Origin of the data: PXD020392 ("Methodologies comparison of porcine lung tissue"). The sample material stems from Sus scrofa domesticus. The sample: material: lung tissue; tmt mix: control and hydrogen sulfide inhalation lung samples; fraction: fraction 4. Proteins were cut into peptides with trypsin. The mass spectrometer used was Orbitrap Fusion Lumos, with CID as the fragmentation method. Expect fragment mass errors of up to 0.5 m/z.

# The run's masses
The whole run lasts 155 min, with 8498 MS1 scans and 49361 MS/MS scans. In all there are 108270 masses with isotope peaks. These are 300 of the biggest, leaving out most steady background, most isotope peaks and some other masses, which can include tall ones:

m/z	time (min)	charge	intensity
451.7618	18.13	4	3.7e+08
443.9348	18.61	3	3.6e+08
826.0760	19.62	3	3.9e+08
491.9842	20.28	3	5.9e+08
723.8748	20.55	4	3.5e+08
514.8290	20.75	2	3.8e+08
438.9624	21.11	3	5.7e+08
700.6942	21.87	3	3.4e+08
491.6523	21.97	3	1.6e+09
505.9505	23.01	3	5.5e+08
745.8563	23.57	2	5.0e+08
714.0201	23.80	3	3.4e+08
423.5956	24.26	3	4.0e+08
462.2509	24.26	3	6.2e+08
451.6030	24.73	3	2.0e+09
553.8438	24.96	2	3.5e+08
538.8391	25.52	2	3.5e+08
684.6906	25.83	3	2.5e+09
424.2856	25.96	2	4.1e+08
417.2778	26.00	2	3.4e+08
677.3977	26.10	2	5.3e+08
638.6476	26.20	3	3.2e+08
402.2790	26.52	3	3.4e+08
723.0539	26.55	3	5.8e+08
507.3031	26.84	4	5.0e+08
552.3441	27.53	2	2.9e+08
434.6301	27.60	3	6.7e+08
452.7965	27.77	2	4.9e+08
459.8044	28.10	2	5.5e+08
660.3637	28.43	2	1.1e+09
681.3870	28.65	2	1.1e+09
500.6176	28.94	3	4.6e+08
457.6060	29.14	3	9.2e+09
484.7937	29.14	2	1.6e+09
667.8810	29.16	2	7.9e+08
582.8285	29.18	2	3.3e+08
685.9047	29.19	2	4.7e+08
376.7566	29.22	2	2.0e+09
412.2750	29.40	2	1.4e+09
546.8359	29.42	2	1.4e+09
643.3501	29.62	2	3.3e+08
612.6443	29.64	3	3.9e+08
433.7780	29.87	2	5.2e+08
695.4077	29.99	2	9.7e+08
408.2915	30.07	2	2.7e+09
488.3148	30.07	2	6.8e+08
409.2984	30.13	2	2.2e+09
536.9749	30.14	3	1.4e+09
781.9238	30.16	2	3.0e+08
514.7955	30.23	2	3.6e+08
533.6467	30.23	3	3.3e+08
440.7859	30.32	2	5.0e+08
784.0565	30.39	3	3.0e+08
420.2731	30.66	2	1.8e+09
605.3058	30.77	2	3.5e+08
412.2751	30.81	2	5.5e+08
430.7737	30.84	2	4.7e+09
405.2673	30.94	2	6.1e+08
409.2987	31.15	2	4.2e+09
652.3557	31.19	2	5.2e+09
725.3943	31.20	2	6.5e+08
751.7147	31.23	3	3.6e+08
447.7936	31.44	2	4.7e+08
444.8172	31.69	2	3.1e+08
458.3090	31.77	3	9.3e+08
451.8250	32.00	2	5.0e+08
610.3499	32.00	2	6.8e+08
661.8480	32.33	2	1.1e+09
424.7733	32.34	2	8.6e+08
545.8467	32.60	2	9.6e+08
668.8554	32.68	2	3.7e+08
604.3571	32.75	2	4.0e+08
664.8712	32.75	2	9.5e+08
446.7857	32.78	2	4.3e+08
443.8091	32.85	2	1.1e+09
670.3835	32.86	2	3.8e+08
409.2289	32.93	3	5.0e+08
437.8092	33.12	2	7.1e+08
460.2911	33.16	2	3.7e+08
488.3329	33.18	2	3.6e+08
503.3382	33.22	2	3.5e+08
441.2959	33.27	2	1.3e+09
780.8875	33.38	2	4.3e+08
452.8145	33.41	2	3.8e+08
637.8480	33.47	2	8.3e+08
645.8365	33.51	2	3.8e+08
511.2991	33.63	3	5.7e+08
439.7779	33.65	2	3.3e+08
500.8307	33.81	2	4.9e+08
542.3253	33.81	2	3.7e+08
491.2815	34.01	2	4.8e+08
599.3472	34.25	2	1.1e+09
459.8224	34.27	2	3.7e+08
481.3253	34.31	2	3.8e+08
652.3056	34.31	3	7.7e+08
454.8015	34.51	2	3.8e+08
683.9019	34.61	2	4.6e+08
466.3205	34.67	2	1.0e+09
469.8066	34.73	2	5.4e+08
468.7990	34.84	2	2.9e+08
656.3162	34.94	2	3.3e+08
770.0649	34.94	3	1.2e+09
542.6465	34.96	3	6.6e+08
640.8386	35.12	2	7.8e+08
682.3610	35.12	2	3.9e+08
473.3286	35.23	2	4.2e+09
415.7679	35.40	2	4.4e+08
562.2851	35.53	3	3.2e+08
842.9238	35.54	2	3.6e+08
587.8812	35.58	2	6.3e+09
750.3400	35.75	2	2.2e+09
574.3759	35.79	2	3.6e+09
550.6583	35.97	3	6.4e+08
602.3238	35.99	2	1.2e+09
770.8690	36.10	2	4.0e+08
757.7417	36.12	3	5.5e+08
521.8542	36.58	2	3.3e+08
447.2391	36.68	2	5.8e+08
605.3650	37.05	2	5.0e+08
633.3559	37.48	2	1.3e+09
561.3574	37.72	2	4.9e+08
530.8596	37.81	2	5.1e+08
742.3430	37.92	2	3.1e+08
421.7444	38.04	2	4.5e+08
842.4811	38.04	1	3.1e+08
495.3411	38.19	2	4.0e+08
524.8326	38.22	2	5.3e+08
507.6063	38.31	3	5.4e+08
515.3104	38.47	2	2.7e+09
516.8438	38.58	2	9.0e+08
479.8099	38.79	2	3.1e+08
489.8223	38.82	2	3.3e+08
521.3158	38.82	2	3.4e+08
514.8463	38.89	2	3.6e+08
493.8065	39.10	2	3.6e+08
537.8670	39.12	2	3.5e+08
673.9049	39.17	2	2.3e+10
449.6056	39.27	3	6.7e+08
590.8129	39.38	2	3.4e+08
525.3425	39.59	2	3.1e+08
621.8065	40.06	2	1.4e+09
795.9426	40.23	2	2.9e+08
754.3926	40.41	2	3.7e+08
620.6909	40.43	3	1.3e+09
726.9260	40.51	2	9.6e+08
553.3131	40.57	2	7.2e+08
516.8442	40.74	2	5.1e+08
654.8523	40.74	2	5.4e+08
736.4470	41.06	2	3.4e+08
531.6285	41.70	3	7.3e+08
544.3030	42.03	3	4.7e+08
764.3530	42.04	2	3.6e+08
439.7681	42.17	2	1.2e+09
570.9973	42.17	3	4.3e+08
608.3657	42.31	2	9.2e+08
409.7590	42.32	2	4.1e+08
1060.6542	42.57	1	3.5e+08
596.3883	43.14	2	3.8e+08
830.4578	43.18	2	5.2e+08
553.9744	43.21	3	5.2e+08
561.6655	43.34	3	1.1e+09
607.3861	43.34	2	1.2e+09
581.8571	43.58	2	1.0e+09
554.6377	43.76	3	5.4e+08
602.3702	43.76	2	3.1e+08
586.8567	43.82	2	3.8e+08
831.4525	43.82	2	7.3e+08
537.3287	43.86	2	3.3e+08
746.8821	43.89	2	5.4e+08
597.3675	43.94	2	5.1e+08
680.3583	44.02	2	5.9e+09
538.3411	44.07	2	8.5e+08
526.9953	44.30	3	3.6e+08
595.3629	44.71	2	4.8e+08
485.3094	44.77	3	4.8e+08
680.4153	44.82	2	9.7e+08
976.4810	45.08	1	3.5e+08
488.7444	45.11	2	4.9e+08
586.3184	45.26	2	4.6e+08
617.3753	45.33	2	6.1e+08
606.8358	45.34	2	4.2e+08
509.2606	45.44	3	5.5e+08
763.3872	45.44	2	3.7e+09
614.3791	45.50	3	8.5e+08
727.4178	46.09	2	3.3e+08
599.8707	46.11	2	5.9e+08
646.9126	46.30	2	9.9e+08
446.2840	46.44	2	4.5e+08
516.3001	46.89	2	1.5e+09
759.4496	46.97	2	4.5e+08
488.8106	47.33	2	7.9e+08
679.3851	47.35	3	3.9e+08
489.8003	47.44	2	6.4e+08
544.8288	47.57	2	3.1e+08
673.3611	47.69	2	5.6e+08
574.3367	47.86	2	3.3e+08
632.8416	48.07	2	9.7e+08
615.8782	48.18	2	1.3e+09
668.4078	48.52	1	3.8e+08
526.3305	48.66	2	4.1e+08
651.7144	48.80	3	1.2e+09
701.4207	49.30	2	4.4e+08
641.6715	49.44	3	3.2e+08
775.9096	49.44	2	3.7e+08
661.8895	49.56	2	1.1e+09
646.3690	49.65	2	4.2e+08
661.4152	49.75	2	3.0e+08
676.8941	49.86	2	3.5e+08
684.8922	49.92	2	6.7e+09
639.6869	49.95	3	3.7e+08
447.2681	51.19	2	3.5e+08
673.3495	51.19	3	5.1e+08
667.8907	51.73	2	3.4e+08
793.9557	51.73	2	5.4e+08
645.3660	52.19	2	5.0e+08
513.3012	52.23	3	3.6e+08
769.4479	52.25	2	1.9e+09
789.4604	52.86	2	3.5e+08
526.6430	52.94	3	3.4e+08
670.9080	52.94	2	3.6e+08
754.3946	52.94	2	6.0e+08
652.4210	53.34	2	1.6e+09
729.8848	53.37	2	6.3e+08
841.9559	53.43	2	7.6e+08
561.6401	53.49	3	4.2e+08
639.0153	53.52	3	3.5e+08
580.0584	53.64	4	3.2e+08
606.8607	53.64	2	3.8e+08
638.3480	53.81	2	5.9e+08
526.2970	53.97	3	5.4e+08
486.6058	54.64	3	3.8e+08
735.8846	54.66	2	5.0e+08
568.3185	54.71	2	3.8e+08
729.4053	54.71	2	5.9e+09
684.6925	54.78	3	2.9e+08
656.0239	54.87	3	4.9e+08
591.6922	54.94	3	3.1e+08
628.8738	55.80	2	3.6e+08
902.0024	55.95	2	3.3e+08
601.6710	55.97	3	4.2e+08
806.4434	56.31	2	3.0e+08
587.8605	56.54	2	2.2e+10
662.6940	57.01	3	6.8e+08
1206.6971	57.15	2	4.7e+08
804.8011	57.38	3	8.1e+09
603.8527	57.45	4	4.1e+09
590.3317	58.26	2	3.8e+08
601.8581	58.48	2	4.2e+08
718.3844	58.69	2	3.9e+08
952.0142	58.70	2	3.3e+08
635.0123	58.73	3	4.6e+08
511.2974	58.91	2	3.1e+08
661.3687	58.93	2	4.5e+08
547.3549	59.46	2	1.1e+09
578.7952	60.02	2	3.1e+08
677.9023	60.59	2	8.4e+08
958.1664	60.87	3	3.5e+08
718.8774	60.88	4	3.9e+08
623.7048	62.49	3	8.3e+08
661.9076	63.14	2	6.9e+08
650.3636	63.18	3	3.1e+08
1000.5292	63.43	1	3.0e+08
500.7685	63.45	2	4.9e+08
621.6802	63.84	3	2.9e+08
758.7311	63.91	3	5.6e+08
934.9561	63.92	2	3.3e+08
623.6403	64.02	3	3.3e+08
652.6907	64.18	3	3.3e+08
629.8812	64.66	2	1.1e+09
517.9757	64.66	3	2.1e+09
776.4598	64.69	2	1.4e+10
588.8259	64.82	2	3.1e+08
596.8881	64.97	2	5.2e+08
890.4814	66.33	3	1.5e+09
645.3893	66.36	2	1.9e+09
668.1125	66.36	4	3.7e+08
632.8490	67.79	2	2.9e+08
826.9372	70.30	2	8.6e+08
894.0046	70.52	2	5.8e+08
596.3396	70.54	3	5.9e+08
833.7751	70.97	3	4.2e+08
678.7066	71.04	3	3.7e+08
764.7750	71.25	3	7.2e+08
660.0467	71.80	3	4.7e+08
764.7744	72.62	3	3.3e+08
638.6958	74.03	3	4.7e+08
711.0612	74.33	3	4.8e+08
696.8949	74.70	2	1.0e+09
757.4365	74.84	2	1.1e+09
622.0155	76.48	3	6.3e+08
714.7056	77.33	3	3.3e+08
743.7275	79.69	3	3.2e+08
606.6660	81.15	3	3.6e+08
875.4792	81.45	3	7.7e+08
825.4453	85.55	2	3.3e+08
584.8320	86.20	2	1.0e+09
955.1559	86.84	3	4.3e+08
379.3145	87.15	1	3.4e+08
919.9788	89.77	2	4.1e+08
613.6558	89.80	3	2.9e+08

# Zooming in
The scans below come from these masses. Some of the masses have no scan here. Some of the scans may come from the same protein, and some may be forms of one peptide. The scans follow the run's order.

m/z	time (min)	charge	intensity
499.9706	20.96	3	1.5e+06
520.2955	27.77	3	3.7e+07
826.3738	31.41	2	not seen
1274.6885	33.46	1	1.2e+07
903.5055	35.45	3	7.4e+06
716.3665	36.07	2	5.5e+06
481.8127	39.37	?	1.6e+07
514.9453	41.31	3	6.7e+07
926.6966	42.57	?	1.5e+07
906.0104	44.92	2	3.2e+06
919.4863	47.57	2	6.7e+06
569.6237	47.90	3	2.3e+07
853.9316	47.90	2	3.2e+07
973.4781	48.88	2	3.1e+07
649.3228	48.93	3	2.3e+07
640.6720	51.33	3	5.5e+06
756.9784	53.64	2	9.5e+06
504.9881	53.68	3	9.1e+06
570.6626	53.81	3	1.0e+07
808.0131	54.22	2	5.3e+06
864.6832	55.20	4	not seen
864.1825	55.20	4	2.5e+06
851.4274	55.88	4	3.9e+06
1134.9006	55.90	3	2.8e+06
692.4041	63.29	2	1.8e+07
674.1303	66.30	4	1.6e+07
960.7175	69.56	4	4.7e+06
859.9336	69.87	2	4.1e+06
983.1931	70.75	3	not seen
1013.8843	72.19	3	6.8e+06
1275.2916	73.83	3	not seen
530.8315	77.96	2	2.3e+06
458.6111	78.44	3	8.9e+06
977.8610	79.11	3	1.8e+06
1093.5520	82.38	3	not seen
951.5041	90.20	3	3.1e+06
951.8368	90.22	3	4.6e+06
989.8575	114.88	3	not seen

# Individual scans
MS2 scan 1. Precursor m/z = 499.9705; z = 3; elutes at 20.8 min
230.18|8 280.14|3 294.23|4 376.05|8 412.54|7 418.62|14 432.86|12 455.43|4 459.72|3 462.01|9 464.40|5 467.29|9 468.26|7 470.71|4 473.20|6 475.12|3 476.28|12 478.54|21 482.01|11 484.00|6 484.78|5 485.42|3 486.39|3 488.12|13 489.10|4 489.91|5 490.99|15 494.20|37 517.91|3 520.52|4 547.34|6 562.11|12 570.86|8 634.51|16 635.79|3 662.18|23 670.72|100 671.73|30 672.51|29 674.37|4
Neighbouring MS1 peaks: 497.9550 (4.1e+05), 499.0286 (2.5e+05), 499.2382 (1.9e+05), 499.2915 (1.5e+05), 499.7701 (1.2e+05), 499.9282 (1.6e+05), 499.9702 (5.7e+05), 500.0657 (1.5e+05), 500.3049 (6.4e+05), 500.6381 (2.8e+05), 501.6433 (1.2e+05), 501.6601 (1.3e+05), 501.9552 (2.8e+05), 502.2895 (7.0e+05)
Plausible peptides:
- (+229.16)-K(+229.16)YNSGNK(+229.16) [almost certain, 99%]
From: Thiol proteinase inhibitor (KNG1, A0A8D1R1V5)
Matched peaks: y1 376.05; y3 547.34; b3++ 432.86; b4++ 476.28; b6++ 562.11; y2-NH3 473.20; b4-H2O++ 467.29; precursor-H2O+++ 494.20

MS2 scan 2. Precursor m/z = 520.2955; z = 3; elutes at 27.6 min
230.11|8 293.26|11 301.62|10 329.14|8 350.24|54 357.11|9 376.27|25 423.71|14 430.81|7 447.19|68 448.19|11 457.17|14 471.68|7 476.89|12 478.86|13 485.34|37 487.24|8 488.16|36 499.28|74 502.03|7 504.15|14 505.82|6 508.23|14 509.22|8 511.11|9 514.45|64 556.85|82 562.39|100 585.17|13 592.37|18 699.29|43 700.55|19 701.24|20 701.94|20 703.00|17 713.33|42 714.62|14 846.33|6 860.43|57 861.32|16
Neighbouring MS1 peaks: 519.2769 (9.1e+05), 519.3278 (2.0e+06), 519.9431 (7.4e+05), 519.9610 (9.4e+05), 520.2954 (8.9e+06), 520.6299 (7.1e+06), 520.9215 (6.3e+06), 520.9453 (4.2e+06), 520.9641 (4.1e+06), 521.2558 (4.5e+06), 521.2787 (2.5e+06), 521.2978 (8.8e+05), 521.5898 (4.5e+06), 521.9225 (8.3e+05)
Plausible peptides:
- (+229.16)-VQQQFHDAK(+229.16) [almost certain, 99%]
From: threonine--tRNA ligase (TARS1, A0A8D1X1G7)
Matched peaks: y1 376.27; y2 447.19; y3 562.39; y4 699.29; y4++ 350.24; y5 846.33; y5++ 423.71; y6++ 488.16; b1 329.14; b2 457.17; b3 585.17; b3++ 293.26; b4 713.33; b4++ 357.11; b5 860.43; b5++ 430.81; b6++ 499.28; b7++ 556.85; b8++ 592.37; y6-H2O++ 478.86; precursor-H2O+++ 514.45; y2 iso1 448.19; b5 iso1 861.32

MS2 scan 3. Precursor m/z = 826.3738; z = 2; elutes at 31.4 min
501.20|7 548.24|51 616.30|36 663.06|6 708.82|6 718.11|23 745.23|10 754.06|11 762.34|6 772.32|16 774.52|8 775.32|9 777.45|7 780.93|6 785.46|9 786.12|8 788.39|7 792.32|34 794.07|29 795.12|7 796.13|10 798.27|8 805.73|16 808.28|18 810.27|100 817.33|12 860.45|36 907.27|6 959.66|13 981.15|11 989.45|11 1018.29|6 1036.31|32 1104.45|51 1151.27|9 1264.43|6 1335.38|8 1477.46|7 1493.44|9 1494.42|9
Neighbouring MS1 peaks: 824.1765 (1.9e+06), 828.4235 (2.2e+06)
Plausible peptides:
- (+229.16)-SALDEDEDC(+57.02)GGVR [almost certain, 99%]
From: Sortilin (A0A8D0R5B1)
Matched peaks: y5 548.24; y7 792.32; y8 907.27; y9 1036.31; y10 1151.27; y12 1335.38; b3 501.20; b4 616.30; b5 745.23; b6 860.45; b7 989.45; b8 1104.45; b12 1477.46; y7-NH3 775.32; y9-H2O 1018.29; precursor-H2O++ 817.33

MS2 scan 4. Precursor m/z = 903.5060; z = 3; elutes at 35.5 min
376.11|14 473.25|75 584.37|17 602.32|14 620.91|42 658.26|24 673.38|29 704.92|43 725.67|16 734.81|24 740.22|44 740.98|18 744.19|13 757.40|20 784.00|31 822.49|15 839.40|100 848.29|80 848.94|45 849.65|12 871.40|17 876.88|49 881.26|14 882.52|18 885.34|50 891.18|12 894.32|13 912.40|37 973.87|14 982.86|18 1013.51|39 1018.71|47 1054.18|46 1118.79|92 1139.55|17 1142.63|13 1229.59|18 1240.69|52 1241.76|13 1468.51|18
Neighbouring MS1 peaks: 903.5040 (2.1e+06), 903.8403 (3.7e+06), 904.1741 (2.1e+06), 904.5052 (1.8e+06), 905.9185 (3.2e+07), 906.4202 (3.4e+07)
Plausible peptides:
- (+229.16)-K(+229.16)APPASETPAASETPAAAEPK(+229.16) [almost certain, 99%]
From: Ribosomal L1 domain-containing protein 1 (RSL1D1, A0A0B8RSA8)
Matched peaks: y1 376.11; y2 473.25; y3 602.32; y4 673.38; y7 912.40; y8 1013.51; y9 1142.63; y10 1229.59; y13++ 734.81; y15++ 849.65; b2 658.26; b7 1139.55; b8 1240.69; b8++ 620.91; b10++ 704.92; b11++ 740.22; b12++ 784.00; b13++ 848.29; b16++ 982.86; b17++ 1018.71; b18++ 1054.18; b19++ 1118.79; y3-H2O 584.37; b13-H2O++ 839.40; b8 iso1 1241.76

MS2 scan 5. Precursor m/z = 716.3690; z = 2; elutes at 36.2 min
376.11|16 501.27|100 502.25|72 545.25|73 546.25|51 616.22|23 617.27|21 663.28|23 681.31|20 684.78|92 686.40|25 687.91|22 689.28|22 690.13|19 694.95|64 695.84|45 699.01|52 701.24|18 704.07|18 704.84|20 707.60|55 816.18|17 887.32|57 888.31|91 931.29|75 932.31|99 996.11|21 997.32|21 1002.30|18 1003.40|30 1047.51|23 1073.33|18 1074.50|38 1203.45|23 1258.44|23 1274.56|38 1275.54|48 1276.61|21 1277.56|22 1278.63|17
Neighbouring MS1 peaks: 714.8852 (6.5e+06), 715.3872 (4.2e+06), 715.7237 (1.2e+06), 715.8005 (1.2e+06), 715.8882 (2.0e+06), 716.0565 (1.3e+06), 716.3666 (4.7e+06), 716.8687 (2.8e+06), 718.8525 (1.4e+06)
Plausible peptides:
- (+229.16)-AEDAAEDAALAR [almost certain, 98%]
From: Tubulin-specific chaperone D (A0A481B9W3)
Matched peaks: y5 501.27; y9 887.32; b3 545.25; b7 931.29; b9 1073.33; b4 or y6 616.22; b6 or y8 816.18; y10 or b8 1002.30; precursor-H2O++ 707.60

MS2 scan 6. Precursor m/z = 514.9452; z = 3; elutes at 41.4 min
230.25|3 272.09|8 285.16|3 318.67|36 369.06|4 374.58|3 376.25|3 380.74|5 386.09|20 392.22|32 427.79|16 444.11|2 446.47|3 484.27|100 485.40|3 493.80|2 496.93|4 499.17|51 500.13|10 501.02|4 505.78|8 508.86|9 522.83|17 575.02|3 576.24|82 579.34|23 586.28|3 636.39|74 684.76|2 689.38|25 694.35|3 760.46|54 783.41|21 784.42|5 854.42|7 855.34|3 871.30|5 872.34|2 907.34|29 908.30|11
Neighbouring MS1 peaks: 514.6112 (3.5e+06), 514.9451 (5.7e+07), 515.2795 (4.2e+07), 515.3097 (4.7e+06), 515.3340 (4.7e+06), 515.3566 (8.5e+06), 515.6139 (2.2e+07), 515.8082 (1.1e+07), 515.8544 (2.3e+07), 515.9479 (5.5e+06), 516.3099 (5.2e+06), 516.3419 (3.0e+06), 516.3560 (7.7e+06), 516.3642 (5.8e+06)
Plausible peptides:
- (+229.16)-SGSDIAFHLNPR [almost certain, 99%]
From: Galectin (LGALS9, A0A0B8RTI7)
Matched peaks: y2 272.09; y3 386.09; y4 499.17; y5++ 318.67; y6 783.41; y6++ 392.22; y7 854.42; y7++ 427.79; y8++ 484.27; b4 576.24; b5 689.38; b6 760.46; b6++ 380.74; b7 907.34; b8++ 522.83; b9++ 579.34; b11++ 684.76; y3-NH3 369.06; y5 or b10++ 636.39; precursor-H2O+++ 508.86; y4 iso1 500.13; y6 iso1 784.42; y7 iso1 855.34; b7 iso1 908.30

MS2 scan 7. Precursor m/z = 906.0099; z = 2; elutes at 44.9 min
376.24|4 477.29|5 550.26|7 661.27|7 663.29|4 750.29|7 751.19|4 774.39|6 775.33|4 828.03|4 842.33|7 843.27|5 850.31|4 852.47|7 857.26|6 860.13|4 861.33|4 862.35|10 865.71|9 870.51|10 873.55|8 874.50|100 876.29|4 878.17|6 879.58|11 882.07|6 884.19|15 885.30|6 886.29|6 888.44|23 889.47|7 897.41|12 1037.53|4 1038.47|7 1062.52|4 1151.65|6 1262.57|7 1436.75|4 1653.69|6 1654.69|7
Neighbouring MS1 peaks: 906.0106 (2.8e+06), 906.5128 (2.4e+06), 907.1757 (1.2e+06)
Plausible peptides:
- (+229.16)-GTGSELSTVSSVTK(+229.16) [highly likely, 90%]
From: Nucleolar protein 1 (A0A8D0RRA3)
Matched peaks: y1 376.24; y2 477.29; y4 663.29; y5 750.29; y8 1037.53; b5 661.27; b6 774.39; b7 861.33; y10-NH3 1262.57; y5 iso1 751.19

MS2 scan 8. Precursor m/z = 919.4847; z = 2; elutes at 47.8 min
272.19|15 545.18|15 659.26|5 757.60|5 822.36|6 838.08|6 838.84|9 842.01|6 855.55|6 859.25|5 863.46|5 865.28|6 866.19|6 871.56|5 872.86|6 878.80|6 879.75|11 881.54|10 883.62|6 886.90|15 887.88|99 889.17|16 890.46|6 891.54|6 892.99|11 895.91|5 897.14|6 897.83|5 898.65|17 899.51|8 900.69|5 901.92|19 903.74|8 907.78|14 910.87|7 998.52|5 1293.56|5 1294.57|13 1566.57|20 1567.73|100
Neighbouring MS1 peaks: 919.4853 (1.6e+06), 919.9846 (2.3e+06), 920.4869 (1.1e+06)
Plausible peptides:
- (+229.16)-EADNPGGQLVLAGDPR [highly likely, 90%]
From: RNA helicase (MOV10, A0A287B3Q7)
Matched peaks: y2 272.19; y13 1293.56; b3 545.18; b4 659.26; b8 998.52; b14 1566.57; y8-H2O 822.36

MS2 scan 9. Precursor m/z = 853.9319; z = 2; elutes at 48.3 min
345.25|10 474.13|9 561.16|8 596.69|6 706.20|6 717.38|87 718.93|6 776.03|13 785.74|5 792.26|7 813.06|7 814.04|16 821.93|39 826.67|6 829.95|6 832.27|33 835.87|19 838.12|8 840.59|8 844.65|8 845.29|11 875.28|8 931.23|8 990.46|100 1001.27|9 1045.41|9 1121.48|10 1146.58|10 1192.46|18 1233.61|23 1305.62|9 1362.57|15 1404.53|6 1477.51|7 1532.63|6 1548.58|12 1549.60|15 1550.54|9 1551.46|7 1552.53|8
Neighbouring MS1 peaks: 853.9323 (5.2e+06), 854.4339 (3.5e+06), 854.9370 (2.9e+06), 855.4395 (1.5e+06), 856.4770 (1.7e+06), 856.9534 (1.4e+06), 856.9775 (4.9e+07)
Plausible peptides:
- (+229.16)-DESTNVDMALVQR [almost certain, 99%]
From: Annexin (A0A480XZU6)
Matched peaks: y6 717.38; y7 832.27; y9 1045.41; y10 1146.58; y11 1233.61; y12 1362.57; b1 345.25; b2 474.13; b3 561.16; b5 776.03; b6 875.28; b7 990.46; b8 1121.48; b9 1192.46; b10 1305.62; b11 1404.53; b12 1532.63

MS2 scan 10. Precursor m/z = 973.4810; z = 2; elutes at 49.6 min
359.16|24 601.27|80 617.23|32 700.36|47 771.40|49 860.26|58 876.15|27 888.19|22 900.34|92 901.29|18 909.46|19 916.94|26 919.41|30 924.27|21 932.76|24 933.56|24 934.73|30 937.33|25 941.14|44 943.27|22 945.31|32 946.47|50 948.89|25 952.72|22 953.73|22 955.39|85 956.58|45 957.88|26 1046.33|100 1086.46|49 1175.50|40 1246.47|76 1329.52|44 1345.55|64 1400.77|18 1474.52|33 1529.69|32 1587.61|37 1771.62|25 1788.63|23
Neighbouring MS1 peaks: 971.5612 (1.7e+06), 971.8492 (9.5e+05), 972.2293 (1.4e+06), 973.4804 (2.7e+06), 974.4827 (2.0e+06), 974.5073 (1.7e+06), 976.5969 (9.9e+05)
Plausible peptides:
- (+229.16)-ELEVAEGEGGEAELER [almost certain, 99%]
From: Hsp90 co-chaperone Cdc37 (CDC37, A0A8D0TK45)
Matched peaks: y5 617.23; y8 860.26; y10 1046.33; y11 1175.50; y12 1246.47; y13 1345.55; y14 1474.52; y15 1587.61; b1 359.16; b3 601.27; b4 700.36; b5 771.40; b6 900.34; b8 1086.46; b11 1329.52; b12 1400.77; b13 1529.69; b15 1771.62; b6 iso1 901.29

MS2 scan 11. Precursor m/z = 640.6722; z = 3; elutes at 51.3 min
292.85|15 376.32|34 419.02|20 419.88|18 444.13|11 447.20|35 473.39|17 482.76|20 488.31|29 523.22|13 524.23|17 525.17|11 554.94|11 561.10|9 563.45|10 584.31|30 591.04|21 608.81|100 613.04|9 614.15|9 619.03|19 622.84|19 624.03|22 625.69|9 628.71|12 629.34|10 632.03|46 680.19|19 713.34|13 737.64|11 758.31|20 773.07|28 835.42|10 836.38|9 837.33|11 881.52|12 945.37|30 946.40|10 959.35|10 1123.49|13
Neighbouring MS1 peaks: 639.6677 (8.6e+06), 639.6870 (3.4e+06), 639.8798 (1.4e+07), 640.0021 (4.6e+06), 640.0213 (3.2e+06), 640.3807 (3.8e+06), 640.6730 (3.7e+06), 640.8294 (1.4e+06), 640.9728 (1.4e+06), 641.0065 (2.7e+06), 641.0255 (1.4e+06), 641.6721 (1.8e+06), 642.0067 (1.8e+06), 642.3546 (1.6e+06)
Plausible peptides:
- (+229.16)-NVMNAADYVEHAK(+229.16) [highly likely, 90%]
From: Syntaxin-2 (A0A4X1UP92)
Matched peaks: y1 376.32; y2 447.20; y3 584.31; y3++ 292.85; y4 713.34; y6++ 488.31; b7 945.37; b7++ 473.39; b8++ 554.94; b12++ 773.07; b7 iso1 946.40

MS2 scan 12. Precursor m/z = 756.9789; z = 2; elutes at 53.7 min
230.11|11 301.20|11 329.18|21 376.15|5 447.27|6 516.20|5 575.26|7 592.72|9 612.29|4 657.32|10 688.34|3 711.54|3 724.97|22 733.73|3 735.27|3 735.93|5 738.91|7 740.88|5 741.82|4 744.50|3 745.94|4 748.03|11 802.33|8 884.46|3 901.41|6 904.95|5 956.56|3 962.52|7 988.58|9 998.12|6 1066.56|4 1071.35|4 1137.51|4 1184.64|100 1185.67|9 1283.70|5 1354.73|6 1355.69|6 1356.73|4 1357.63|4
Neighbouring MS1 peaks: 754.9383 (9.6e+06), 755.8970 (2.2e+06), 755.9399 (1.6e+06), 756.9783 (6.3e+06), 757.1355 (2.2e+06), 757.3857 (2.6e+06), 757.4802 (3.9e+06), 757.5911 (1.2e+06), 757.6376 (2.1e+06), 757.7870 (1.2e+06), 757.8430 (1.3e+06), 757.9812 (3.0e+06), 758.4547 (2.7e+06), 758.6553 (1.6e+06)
Plausible peptides:
- (+229.16)-VPVSVNLQAK(+229.16) [almost certain, 99%]
From: Ribosomal L1 domain-containing protein 1 (RSL1D1, A0A0B8RSA8)
Matched peaks: y1 376.15; y2 447.27; y3 575.26; y4 688.34; y5 802.33; y6 901.41; y7 988.58; y9 1184.64; y9++ 592.72; b1 329.18; b4 612.29; b8 1066.56; b9 1137.51; y6-NH3 884.46; a1 301.20; precursor-H2O++ 748.03; y9 iso1 1185.67

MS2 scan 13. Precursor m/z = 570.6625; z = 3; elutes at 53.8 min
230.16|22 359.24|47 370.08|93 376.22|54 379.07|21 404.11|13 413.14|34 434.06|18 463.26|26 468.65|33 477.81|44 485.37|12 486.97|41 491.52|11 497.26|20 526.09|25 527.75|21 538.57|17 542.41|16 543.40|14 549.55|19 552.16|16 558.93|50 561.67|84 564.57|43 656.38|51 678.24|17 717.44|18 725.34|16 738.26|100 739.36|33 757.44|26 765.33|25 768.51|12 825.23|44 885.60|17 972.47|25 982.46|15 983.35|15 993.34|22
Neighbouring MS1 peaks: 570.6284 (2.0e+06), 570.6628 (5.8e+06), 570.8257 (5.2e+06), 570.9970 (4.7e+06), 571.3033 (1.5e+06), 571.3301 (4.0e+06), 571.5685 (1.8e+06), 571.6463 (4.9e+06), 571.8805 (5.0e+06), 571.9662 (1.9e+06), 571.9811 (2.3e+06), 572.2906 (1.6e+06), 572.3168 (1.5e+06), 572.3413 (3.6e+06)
Plausible peptides:
- (+229.16)-LLSLTQSPDLHTR [almost certain, 99%]
From: Tubulin-specific chaperone D (A0A481B9W3)
Matched peaks: y3 413.14; y6 738.26; y6++ 370.08; y7 825.23; y9++ 527.75; b4 656.38; b5 757.44; b7 972.47; b7++ 486.97; b12++ 768.51; y7-H2O++ 404.11; y4 or b8-H2O++ 526.09; precursor-H2O+++ 564.57; y6 iso1 739.36

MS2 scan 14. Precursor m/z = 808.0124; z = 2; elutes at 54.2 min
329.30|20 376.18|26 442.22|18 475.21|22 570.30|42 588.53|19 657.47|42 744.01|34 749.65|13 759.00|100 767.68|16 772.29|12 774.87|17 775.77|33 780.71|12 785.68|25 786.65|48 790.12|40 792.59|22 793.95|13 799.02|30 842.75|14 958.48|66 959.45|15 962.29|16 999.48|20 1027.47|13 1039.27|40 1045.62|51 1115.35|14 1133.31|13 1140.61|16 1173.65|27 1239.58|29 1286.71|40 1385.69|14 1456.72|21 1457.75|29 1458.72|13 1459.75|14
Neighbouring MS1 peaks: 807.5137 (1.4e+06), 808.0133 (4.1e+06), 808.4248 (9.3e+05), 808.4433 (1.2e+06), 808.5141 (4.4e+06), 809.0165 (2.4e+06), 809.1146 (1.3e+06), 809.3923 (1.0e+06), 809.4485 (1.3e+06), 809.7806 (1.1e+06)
Plausible peptides:
- (+229.16)-VLQSPATTIVK(+229.16) [almost certain, 99%]
From: Polyribonucleotide nucleotidyltransferase 1, mitochondrial (A0A8D1XE26)
Matched peaks: y1 376.18; y2 475.21; y3 588.53; y5 790.12; y7 958.48; y8 1045.62; y9 1173.65; y10 1286.71; b1 329.30; b2 442.22; b3 570.30; b4 657.47; b8 1027.47; b9 1140.61; b10 1239.58; a8 999.48; precursor-H2O++ 799.02; y7 iso1 959.45

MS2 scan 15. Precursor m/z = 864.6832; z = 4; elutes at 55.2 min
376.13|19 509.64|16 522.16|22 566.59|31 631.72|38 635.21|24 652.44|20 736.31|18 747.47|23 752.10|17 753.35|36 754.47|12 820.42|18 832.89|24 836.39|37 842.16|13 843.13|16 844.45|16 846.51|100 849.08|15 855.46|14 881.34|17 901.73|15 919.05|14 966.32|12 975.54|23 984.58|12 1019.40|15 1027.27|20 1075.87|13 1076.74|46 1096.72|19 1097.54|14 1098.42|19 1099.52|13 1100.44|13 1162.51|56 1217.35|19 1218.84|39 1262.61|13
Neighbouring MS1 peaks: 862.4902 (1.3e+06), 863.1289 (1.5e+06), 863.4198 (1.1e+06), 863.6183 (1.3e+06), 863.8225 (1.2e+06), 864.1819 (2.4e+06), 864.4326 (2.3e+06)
Plausible peptides:
- (+229.16)-EK(+229.16)FPSLTPEC(+57.02)TSLSN(+0.98)GDIHEC(+57.02)TDK(+229.16) via the M+2 peak [about even, 55%]
From: Thiol proteinase inhibitor (KNG1, A0A8D1R1V5), if the peptide is right
Matched peaks: y1 376.13; y4 752.10; y5 881.34; y6++ 509.64; y7++ 566.59; y9++ 652.44; y11++ 753.35; y17++ 1096.72; b7++ 631.72; b15++ 1075.87; b17++ 1162.51; b18++ 1218.84; b20+++ 901.73; y13-H2O++ 844.45

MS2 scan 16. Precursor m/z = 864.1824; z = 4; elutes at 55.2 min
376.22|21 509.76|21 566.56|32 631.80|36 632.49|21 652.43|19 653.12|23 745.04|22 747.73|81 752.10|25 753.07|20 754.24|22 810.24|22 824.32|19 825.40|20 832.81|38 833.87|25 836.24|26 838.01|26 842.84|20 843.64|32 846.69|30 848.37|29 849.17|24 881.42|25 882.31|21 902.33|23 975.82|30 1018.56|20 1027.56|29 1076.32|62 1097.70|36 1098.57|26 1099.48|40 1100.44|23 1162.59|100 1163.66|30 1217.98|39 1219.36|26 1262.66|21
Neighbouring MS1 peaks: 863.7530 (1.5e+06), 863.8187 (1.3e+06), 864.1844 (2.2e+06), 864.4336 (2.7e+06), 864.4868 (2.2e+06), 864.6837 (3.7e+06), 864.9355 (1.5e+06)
Plausible peptides:
- (+229.16)-EK(+229.16)FPSLTPEC(+57.02)TSLSN(+0.98)GDIHEC(+57.02)TDK(+229.16) [less likely, 30%]
From: Thiol proteinase inhibitor (KNG1, A0A8D1R1V5), if the peptide is right
Matched peaks: y1 376.22; y5 881.42; y6++ 509.76; y7++ 566.56; y9++ 652.43; y12++ 810.24; b7++ 631.80; b10++ 824.32; b15++ 1076.32; y6 or b14++ 1018.56

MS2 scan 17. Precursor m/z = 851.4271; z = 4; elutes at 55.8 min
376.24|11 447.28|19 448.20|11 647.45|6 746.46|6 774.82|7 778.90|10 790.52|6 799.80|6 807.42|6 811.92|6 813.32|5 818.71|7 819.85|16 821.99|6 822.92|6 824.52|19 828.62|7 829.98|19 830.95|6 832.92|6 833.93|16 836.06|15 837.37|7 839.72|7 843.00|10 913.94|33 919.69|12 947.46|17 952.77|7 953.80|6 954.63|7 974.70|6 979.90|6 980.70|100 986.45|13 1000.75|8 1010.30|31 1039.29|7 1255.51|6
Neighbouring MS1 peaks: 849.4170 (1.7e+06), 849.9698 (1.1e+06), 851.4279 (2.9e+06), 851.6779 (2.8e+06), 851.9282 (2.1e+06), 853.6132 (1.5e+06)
Plausible peptides:
- (+229.16)-TWQDC(+57.02)DYK(+229.16)DPAQAATGEC(+57.02)TVTVAK(+229.16) [highly likely, 90%]
From: Thiol proteinase inhibitor (KNG1, A0A8D1R1V5)
Matched peaks: y1 376.24; y2 447.28; y4 647.45; y5 746.46; y14++ 818.71; y19+++ 828.62; b9++ 836.06

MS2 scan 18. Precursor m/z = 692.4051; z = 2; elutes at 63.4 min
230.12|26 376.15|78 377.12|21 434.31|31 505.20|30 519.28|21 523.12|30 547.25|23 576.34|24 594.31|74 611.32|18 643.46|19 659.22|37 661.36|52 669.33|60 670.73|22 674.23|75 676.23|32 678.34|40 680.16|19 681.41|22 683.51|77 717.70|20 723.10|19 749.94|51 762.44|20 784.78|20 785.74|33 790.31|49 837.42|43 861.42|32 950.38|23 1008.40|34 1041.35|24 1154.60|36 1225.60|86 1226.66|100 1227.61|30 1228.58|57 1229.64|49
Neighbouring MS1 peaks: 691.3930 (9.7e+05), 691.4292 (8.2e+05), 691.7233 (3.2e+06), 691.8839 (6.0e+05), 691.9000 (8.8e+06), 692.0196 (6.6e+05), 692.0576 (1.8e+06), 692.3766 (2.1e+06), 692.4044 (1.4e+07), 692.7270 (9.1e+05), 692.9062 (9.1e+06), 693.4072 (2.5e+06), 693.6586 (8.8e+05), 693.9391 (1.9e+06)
Plausible peptides:
- (+229.16)-GFLNEAFK(+229.16) [almost certain, 99%]
From: Bifunctional epoxide hydrolase 2 (EPHX2, Q6Q2C2)
Matched peaks: y1 376.15; y2 523.12; y3 594.31; y4 723.10; y5 837.42; y6 950.38; b2 434.31; b3 547.25; b4 661.36; b5 790.31; b6 861.42; b7 1008.40; y2-H2O 505.20; y3-H2O 576.34; b4-H2O 643.46; a3 519.28; a5 762.44; precursor-H2O++ 683.51; y1 iso1 377.12

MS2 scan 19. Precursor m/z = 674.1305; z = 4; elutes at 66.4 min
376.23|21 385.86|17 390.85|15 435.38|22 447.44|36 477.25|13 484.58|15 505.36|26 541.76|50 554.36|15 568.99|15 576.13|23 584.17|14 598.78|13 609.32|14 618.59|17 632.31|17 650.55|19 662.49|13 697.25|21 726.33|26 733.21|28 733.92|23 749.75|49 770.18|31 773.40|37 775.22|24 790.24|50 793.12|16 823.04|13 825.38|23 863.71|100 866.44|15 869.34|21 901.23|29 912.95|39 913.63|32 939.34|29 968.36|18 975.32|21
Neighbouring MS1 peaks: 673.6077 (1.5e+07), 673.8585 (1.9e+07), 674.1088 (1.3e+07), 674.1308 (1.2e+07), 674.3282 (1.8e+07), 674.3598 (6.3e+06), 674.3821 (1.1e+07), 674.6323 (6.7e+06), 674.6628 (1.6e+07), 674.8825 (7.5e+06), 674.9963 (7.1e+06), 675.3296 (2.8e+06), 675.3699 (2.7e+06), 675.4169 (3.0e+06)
Plausible peptides:
- (+229.16)-AEPNEVVFLDDVGTHLK(+229.16)PVR [highly likely, 90%]
From: Bifunctional epoxide hydrolase 2 (EPHX2, Q6Q2C2)
Matched peaks: y8++ 568.99; y11++ 733.21; y12++ 790.24; y13++ 863.71; y13+++ 576.13; y14++ 912.95; b5 770.18; b6 869.34; b7 968.36; b17+++ 775.22

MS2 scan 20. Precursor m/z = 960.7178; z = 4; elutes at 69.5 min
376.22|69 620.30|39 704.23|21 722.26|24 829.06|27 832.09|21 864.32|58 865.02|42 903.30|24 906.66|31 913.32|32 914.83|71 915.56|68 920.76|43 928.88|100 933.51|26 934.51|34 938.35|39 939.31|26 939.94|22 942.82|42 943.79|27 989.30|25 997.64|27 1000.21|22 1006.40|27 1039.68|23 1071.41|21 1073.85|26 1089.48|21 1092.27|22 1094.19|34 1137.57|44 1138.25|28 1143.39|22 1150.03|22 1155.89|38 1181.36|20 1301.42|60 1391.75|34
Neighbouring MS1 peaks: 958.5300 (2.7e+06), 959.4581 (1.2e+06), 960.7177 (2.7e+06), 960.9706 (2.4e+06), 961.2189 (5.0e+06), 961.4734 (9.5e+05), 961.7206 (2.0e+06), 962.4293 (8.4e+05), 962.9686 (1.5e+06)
Plausible peptides:
- (+42.01)-M(+15.99)EGSASTPASAASTATSSSTVATPASLEQLNEEQIK(+229.16) [highly likely, 90%]
From: Ribosomal L1 domain-containing protein 1 (RSL1D1, A0A0B8RSA8)
Matched peaks: y6 989.30; y16++ 1000.21; y18++ 1094.19; y19++ 1137.57; y20++ 1181.36; b7 722.26; b22++ 1006.40; b7-H2O 704.23; b22-H2O++ 997.64; y1 or b3 376.22

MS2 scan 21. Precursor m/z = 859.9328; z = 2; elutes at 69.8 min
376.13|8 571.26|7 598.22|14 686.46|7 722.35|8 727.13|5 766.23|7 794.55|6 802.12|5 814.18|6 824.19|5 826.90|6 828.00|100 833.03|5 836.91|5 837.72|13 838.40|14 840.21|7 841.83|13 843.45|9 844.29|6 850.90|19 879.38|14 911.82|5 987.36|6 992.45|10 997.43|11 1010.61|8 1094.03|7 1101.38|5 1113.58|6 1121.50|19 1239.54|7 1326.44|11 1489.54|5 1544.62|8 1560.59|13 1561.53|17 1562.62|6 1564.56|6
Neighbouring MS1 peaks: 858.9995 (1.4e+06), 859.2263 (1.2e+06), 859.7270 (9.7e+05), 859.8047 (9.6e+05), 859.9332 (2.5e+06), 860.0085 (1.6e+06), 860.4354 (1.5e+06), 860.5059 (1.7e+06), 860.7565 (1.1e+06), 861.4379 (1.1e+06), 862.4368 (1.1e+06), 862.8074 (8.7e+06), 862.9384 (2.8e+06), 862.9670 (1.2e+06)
Plausible peptides:
- (+229.16)-YSTQGLLEYMER [almost certain, 99%]
From: Tubulin-specific chaperone D (A0A481B9W3)
Matched peaks: y4 598.22; y5 727.13; y6 840.21; y10 1239.54; y11 1326.44; b5 766.23; b6 879.38; b7 992.45; b8 1121.50; b11 1544.62; precursor-H2O++ 850.90

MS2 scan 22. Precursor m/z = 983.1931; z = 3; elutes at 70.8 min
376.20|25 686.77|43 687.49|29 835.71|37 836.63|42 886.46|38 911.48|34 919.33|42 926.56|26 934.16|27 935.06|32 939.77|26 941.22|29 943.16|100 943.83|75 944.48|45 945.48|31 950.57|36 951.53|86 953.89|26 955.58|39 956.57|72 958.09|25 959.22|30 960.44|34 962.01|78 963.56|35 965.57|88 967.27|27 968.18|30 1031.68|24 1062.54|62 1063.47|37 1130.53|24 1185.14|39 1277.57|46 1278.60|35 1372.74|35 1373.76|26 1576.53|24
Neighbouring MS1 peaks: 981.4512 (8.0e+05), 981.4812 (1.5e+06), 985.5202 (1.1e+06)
Plausible peptides:
- (+229.16)-AVASLNTPFM(+15.99)PSNPNVSPM(+15.99)EIIK(+229.16) [highly likely, 90%]
From: Bifunctional epoxide hydrolase 2 (EPHX2, Q6Q2C2)
Matched peaks: y1 376.20; y7 1062.54; y10 1372.74; y13++ 835.71; y16++ 1031.68; b7 886.46; b9 1130.53; b10 1277.57; b16++ 943.83; b8-H2O 965.57; y7 iso1 1063.47; b10 iso1 1278.60; y10 iso1 1373.76

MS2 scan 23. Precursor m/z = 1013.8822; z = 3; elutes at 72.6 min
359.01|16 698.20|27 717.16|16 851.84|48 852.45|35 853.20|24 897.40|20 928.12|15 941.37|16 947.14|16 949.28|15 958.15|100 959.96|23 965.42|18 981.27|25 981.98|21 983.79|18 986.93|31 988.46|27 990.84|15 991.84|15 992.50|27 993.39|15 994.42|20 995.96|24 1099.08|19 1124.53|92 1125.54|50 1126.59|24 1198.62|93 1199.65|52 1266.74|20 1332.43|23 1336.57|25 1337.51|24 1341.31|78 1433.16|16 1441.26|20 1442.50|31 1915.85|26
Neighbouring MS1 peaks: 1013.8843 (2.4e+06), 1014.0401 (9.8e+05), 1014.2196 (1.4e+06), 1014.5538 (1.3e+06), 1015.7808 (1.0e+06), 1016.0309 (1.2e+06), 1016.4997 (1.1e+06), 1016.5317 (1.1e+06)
Plausible peptides:
- (+229.16)-EPLEAQNIPDSFGNVPLEMK(+229.16)PVR via the M+1 peak [about even, 60%]
- (+229.16)-EPLEAENIPDSFGNVPLEMK(+229.16)PVR [less likely, 25%]
From: Latexin (LXN, A0A8D1I9F1), if the peptide is right
Matched peaks for the first candidate: y6 988.46; y8 1198.62; y13++ 851.84; y15++ 958.15; b1 359.01; b4 698.20; b6 897.40; b8 1124.53; b10 1336.57; b22++ 1433.16; b7-NH3 994.42; b8 iso1 1125.54; y8 iso1 1199.65; b10 iso1 1337.51

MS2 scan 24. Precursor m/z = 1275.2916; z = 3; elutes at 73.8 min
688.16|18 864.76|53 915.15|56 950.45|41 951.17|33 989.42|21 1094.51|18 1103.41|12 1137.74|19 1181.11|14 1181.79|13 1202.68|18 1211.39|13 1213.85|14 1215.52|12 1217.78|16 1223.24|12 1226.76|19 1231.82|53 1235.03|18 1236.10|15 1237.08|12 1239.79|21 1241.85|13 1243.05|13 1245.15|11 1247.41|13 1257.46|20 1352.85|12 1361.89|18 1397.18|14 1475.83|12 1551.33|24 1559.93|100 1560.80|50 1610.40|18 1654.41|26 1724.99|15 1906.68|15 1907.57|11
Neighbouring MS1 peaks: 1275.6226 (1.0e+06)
Against scan 20, the neutral mass is about 15.99 Da lighter. Recurring here: that scan's y18++, y19++ and y20++.
Plausible peptides:
- (+42.01)-MEGSASTPASAASTATSSSTVATPASLEQLNEEQIK(+229.16) [highly likely, 90%]
From: Ribosomal L1 domain-containing protein 1 (RSL1D1, A0A0B8RSA8)
Matched peaks: y11 1559.93; y13++ 864.76; y14++ 915.15; y15++ 950.45; y18++ 1094.51; y19++ 1137.74; y20++ 1181.11; y21++ 1231.82; y25++ 1397.18; y30++ 1610.40; b12 1103.41; y8-NH3 1213.85; y6 or b22-H2O++ 989.42; b35++ or b19 1724.99; y11 iso1 1560.80

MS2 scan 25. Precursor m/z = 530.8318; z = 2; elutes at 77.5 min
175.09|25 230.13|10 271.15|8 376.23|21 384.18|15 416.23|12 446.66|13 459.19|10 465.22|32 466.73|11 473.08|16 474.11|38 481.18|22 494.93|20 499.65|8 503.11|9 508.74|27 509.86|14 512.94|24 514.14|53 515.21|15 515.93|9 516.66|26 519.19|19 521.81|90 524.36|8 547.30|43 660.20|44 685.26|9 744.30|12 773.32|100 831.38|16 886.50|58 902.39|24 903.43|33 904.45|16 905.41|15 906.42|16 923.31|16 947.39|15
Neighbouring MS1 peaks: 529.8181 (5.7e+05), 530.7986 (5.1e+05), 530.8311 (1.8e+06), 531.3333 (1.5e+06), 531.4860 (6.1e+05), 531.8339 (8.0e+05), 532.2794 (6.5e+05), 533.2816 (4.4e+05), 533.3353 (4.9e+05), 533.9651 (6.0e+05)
Plausible peptides: none found

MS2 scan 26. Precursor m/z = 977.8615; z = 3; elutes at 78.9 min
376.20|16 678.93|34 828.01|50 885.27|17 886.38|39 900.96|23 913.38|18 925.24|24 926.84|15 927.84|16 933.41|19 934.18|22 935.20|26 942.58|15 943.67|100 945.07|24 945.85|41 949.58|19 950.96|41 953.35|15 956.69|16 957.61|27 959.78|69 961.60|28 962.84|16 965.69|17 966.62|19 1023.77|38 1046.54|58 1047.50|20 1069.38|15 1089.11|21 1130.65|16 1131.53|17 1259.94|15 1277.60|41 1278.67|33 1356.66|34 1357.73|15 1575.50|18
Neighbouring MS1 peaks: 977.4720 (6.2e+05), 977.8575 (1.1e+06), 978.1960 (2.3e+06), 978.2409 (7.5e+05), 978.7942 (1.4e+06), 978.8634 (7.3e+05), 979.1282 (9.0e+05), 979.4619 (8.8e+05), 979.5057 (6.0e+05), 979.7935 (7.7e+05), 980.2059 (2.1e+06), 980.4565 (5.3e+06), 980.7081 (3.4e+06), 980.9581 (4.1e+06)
Against scan 22, the neutral mass is about 15.99 Da lighter. Shared peaks include scan 22's b7, b9, b10, b16++ and y1. Moved by the same mass, divided by the ion's charge: scan 22's y7 to 1046.54, y10 to 1356.66, y13++ to 828.01, y16++ to 1023.77.
Plausible peptides:
- (+229.16)-AVASLNTPFM(+15.99)PSNPNVSPMEIIK(+229.16) [highly likely, 90%]
From: Bifunctional epoxide hydrolase 2 (EPHX2, Q6Q2C2)
Matched peaks: y1 376.20; y6 959.78; y7 1046.54; y10 1356.66; y13++ 828.01; y16++ 1023.77; y18++ 1131.53; b7 886.38; b9 1130.65; b10 1277.60; b13 1575.50; b16++ 943.67; y6-NH3 942.58; b11-H2O++ or y10++ 678.93; y7 iso1 1047.50; y10 iso1 1357.73

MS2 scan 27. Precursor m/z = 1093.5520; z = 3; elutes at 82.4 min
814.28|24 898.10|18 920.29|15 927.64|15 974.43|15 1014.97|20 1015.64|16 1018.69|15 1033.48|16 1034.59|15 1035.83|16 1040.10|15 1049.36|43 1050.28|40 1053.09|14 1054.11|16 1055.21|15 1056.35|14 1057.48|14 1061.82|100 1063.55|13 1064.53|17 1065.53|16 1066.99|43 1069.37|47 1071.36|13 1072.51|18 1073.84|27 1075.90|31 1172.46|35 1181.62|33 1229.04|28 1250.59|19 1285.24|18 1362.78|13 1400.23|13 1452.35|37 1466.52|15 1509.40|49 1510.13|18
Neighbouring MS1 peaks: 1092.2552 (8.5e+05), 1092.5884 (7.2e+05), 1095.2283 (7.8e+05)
Plausible peptides:
- (+229.16)-VLYDAEISQIHQSVTDTN(+0.98)VILSMDNSR [about even, 60%]
- (+229.16)-VLYDAEISQIHQSVTDTNVILSMDN(+0.98)SR [less likely, 30%]
From: Keratin, type II cytoskeletal 2 epidermal (KRT2, P35908, Homo sapiens) (or a close relative), a common contaminant
Matched peaks for the first candidate: y11 1250.59; b7 1033.48; b12++ 814.28; b16++ 1014.97; b19++ 1172.46; b20++ 1229.04; b24++ 1452.35; b25++ 1509.40; b14-H2O++ 898.10

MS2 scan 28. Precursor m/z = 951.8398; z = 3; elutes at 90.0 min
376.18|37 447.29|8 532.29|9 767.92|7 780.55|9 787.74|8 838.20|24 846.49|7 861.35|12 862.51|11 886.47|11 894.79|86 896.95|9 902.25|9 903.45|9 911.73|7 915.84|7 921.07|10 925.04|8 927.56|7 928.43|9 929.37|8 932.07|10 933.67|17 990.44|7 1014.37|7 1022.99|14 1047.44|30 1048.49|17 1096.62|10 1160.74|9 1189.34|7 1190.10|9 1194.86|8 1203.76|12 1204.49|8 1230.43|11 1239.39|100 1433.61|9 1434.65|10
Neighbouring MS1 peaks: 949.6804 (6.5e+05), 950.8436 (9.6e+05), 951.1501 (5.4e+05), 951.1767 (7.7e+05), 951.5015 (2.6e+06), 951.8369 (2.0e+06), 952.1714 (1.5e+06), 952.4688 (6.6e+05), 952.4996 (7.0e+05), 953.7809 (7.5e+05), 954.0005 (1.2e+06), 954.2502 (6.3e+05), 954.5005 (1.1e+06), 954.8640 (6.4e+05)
Plausible peptides:
- (+229.16)-AEISNAIDQYVTGTIGEGEDLAK(+229.16) via the M+1 peak [highly likely, 90%]
From: Bifunctional purine biosynthesis protein ATIC (ATIC, A0A4X1UQT7)
Matched peaks: y1 376.18; y2 447.29; y6 861.35; y7 990.44; y8 1047.44; y9 1160.74; b7 928.43; b11 1433.61; b12++ 767.92; b16++ 932.07; b21++ 1203.76; b22++ 1239.39; b15-H2O++ 894.79; y15-NH3++ or y15-H2O++ 896.95; y8 iso1 1048.49; b11 iso1 1434.65

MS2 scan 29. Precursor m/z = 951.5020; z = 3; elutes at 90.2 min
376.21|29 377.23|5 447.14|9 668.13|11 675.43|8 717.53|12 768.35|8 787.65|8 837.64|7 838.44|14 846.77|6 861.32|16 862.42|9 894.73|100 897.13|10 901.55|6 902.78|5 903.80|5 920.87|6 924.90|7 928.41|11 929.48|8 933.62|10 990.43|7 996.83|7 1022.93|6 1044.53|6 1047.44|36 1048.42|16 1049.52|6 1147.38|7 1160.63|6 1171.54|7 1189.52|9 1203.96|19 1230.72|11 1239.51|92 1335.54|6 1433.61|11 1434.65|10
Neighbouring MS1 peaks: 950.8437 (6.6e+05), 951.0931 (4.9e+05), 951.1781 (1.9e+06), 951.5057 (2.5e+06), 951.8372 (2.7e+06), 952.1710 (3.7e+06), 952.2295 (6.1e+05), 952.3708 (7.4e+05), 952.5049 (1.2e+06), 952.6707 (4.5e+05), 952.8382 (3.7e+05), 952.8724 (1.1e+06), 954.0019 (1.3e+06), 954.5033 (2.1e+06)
Plausible peptides:
- (+229.16)-AEISNAIDQYVTGTIGEGEDLAK(+229.16) [highly likely, 90%]
From: Bifunctional purine biosynthesis protein ATIC (ATIC, A0A4X1UQT7)
Matched peaks: y1 376.21; y2 447.14; y4 675.43; y6 861.32; y7 990.43; y8 1047.44; y9 1160.63; b7 928.41; b9 1171.54; b11 1433.61; b11++ 717.53; b14++ 846.77; b21++ 1203.96; b22++ 1239.51; b15-H2O++ 894.73; y1 iso1 377.23; y6 iso1 862.42; y8 iso1 1048.42; b11 iso1 1434.65

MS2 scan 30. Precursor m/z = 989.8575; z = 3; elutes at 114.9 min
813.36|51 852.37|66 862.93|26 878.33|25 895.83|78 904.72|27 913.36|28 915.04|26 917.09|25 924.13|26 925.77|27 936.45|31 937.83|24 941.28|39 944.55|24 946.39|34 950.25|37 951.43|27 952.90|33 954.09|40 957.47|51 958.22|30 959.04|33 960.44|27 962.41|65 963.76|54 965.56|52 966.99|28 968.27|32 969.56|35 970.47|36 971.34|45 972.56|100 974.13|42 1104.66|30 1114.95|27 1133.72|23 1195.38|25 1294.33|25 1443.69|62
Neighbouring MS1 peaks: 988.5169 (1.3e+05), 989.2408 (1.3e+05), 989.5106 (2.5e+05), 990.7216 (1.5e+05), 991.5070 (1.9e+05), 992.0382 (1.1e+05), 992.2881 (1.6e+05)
Plausible peptides: none found

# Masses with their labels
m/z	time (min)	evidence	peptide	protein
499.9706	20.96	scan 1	(+229.16)-K(+229.16)YNSGNK(+229.16)	KNG1
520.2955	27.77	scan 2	(+229.16)-VQQQFHDAK(+229.16)	TARS1
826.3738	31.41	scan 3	(+229.16)-SALDEDEDC(+57.02)GGVR	Sortilin (A0A8D0R5B1)
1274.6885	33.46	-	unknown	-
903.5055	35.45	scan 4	(+229.16)-K(+229.16)APPASETPAASETPAAAEPK(+229.16)	RSL1D1
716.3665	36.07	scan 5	(+229.16)-AEDAAEDAALAR	Tubulin-specific chaperone D (A0A481B9W3)
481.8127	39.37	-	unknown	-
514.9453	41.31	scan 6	(+229.16)-SGSDIAFHLNPR	LGALS9
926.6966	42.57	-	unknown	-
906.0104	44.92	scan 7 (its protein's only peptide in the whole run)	(+229.16)-GTGSELSTVSSVTK(+229.16)	Nucleolar protein 1 (A0A8D0RRA3) (rests on one peptide)
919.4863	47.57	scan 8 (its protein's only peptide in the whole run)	(+229.16)-EADNPGGQLVLAGDPR	MOV10 (rests on one peptide)
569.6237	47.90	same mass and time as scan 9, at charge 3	(+229.16)-DESTNVDMALVQR	Annexin (A0A480XZU6)
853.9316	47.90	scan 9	(+229.16)-DESTNVDMALVQR	Annexin (A0A480XZU6)
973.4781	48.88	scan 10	(+229.16)-ELEVAEGEGGEAELER	CDC37
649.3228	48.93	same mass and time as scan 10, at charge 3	(+229.16)-ELEVAEGEGGEAELER	CDC37
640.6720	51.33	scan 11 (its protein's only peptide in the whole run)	(+229.16)-NVMNAADYVEHAK(+229.16)	Syntaxin-2 (A0A4X1UP92) (rests on one peptide)
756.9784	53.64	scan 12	(+229.16)-VPVSVNLQAK(+229.16)	RSL1D1
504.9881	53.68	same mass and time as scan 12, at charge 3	(+229.16)-VPVSVNLQAK(+229.16)	RSL1D1
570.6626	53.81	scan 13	(+229.16)-LLSLTQSPDLHTR	Tubulin-specific chaperone D (A0A481B9W3)
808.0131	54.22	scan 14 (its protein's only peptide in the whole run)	(+229.16)-VLQSPATTIVK(+229.16)	Polyribonucleotide nucleotidyltransferase 1, mitochondrial (A0A8D1XE26) (rests on one peptide)
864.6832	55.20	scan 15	(+229.16)-EK(+229.16)FPSLTPEC(+57.02)TSLSN(+0.98)GDIHEC(+57.02)TDK(+229.16) via the M+2 peak (uncertain)	KNG1, if the peptide is right
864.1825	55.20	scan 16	(+229.16)-EK(+229.16)FPSLTPEC(+57.02)TSLSN(+0.98)GDIHEC(+57.02)TDK(+229.16) (only a guess)	KNG1, if the peptide is right
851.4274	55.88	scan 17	(+229.16)-TWQDC(+57.02)DYK(+229.16)DPAQAATGEC(+57.02)TVTVAK(+229.16)	KNG1
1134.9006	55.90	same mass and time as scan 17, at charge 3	(+229.16)-TWQDC(+57.02)DYK(+229.16)DPAQAATGEC(+57.02)TVTVAK(+229.16)	KNG1
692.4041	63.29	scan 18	(+229.16)-GFLNEAFK(+229.16)	EPHX2
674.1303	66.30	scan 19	(+229.16)-AEPNEVVFLDDVGTHLK(+229.16)PVR	EPHX2
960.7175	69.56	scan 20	(+42.01)-M(+15.99)EGSASTPASAASTATSSSTVATPASLEQLNEEQIK(+229.16)	RSL1D1
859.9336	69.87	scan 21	(+229.16)-YSTQGLLEYMER	Tubulin-specific chaperone D (A0A481B9W3)
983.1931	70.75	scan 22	(+229.16)-AVASLNTPFM(+15.99)PSNPNVSPM(+15.99)EIIK(+229.16)	EPHX2
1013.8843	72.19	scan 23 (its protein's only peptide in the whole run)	(+229.16)-EPLEAQNIPDSFGNVPLEMK(+229.16)PVR via the M+1 peak (uncertain)	LXN, if the peptide is right (rests on one peptide)
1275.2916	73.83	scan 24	(+42.01)-MEGSASTPASAASTATSSSTVATPASLEQLNEEQIK(+229.16)	RSL1D1
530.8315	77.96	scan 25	unknown	-
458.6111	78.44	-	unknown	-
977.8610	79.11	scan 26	(+229.16)-AVASLNTPFM(+15.99)PSNPNVSPMEIIK(+229.16)	EPHX2
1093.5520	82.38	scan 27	(+229.16)-VLYDAEISQIHQSVTDTN(+0.98)VILSMDNSR (site uncertain)	KRT2 of Homo sapiens (or a close relative), a contaminant
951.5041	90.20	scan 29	(+229.16)-AEISNAIDQYVTGTIGEGEDLAK(+229.16)	ATIC
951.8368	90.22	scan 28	(+229.16)-AEISNAIDQYVTGTIGEGEDLAK(+229.16) via the M+1 peak	ATIC
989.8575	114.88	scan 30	unknown	-

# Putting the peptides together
- Scans 1 and 17: 2 peptides of Thiol proteinase inhibitor (KNG1, A0A8D1R1V5). These scans cover residues 43-49 and 90-113 of its 632 residues. Scans 15 and 16 may belong here too.
- Scans 4, 12, 20 and 24: 3 peptides of Ribosomal L1 domain-containing protein 1 (RSL1D1, A0A0B8RSA8). These scans cover residues 1-36, 178-187 and 405-425 of its 493 residues.
- Scans 5, 13 and 21: 3 peptides of Tubulin-specific chaperone D (A0A481B9W3). These scans cover residues 20-31, 612-624 and 1007-1018 of its 1198 residues.
- Scans 18, 19, 22 and 26: 3 peptides of Bifunctional epoxide hydrolase 2 (EPHX2, Q6Q2C2). These scans cover residues 35-42, 175-194 and 354-376 of its 555 residues.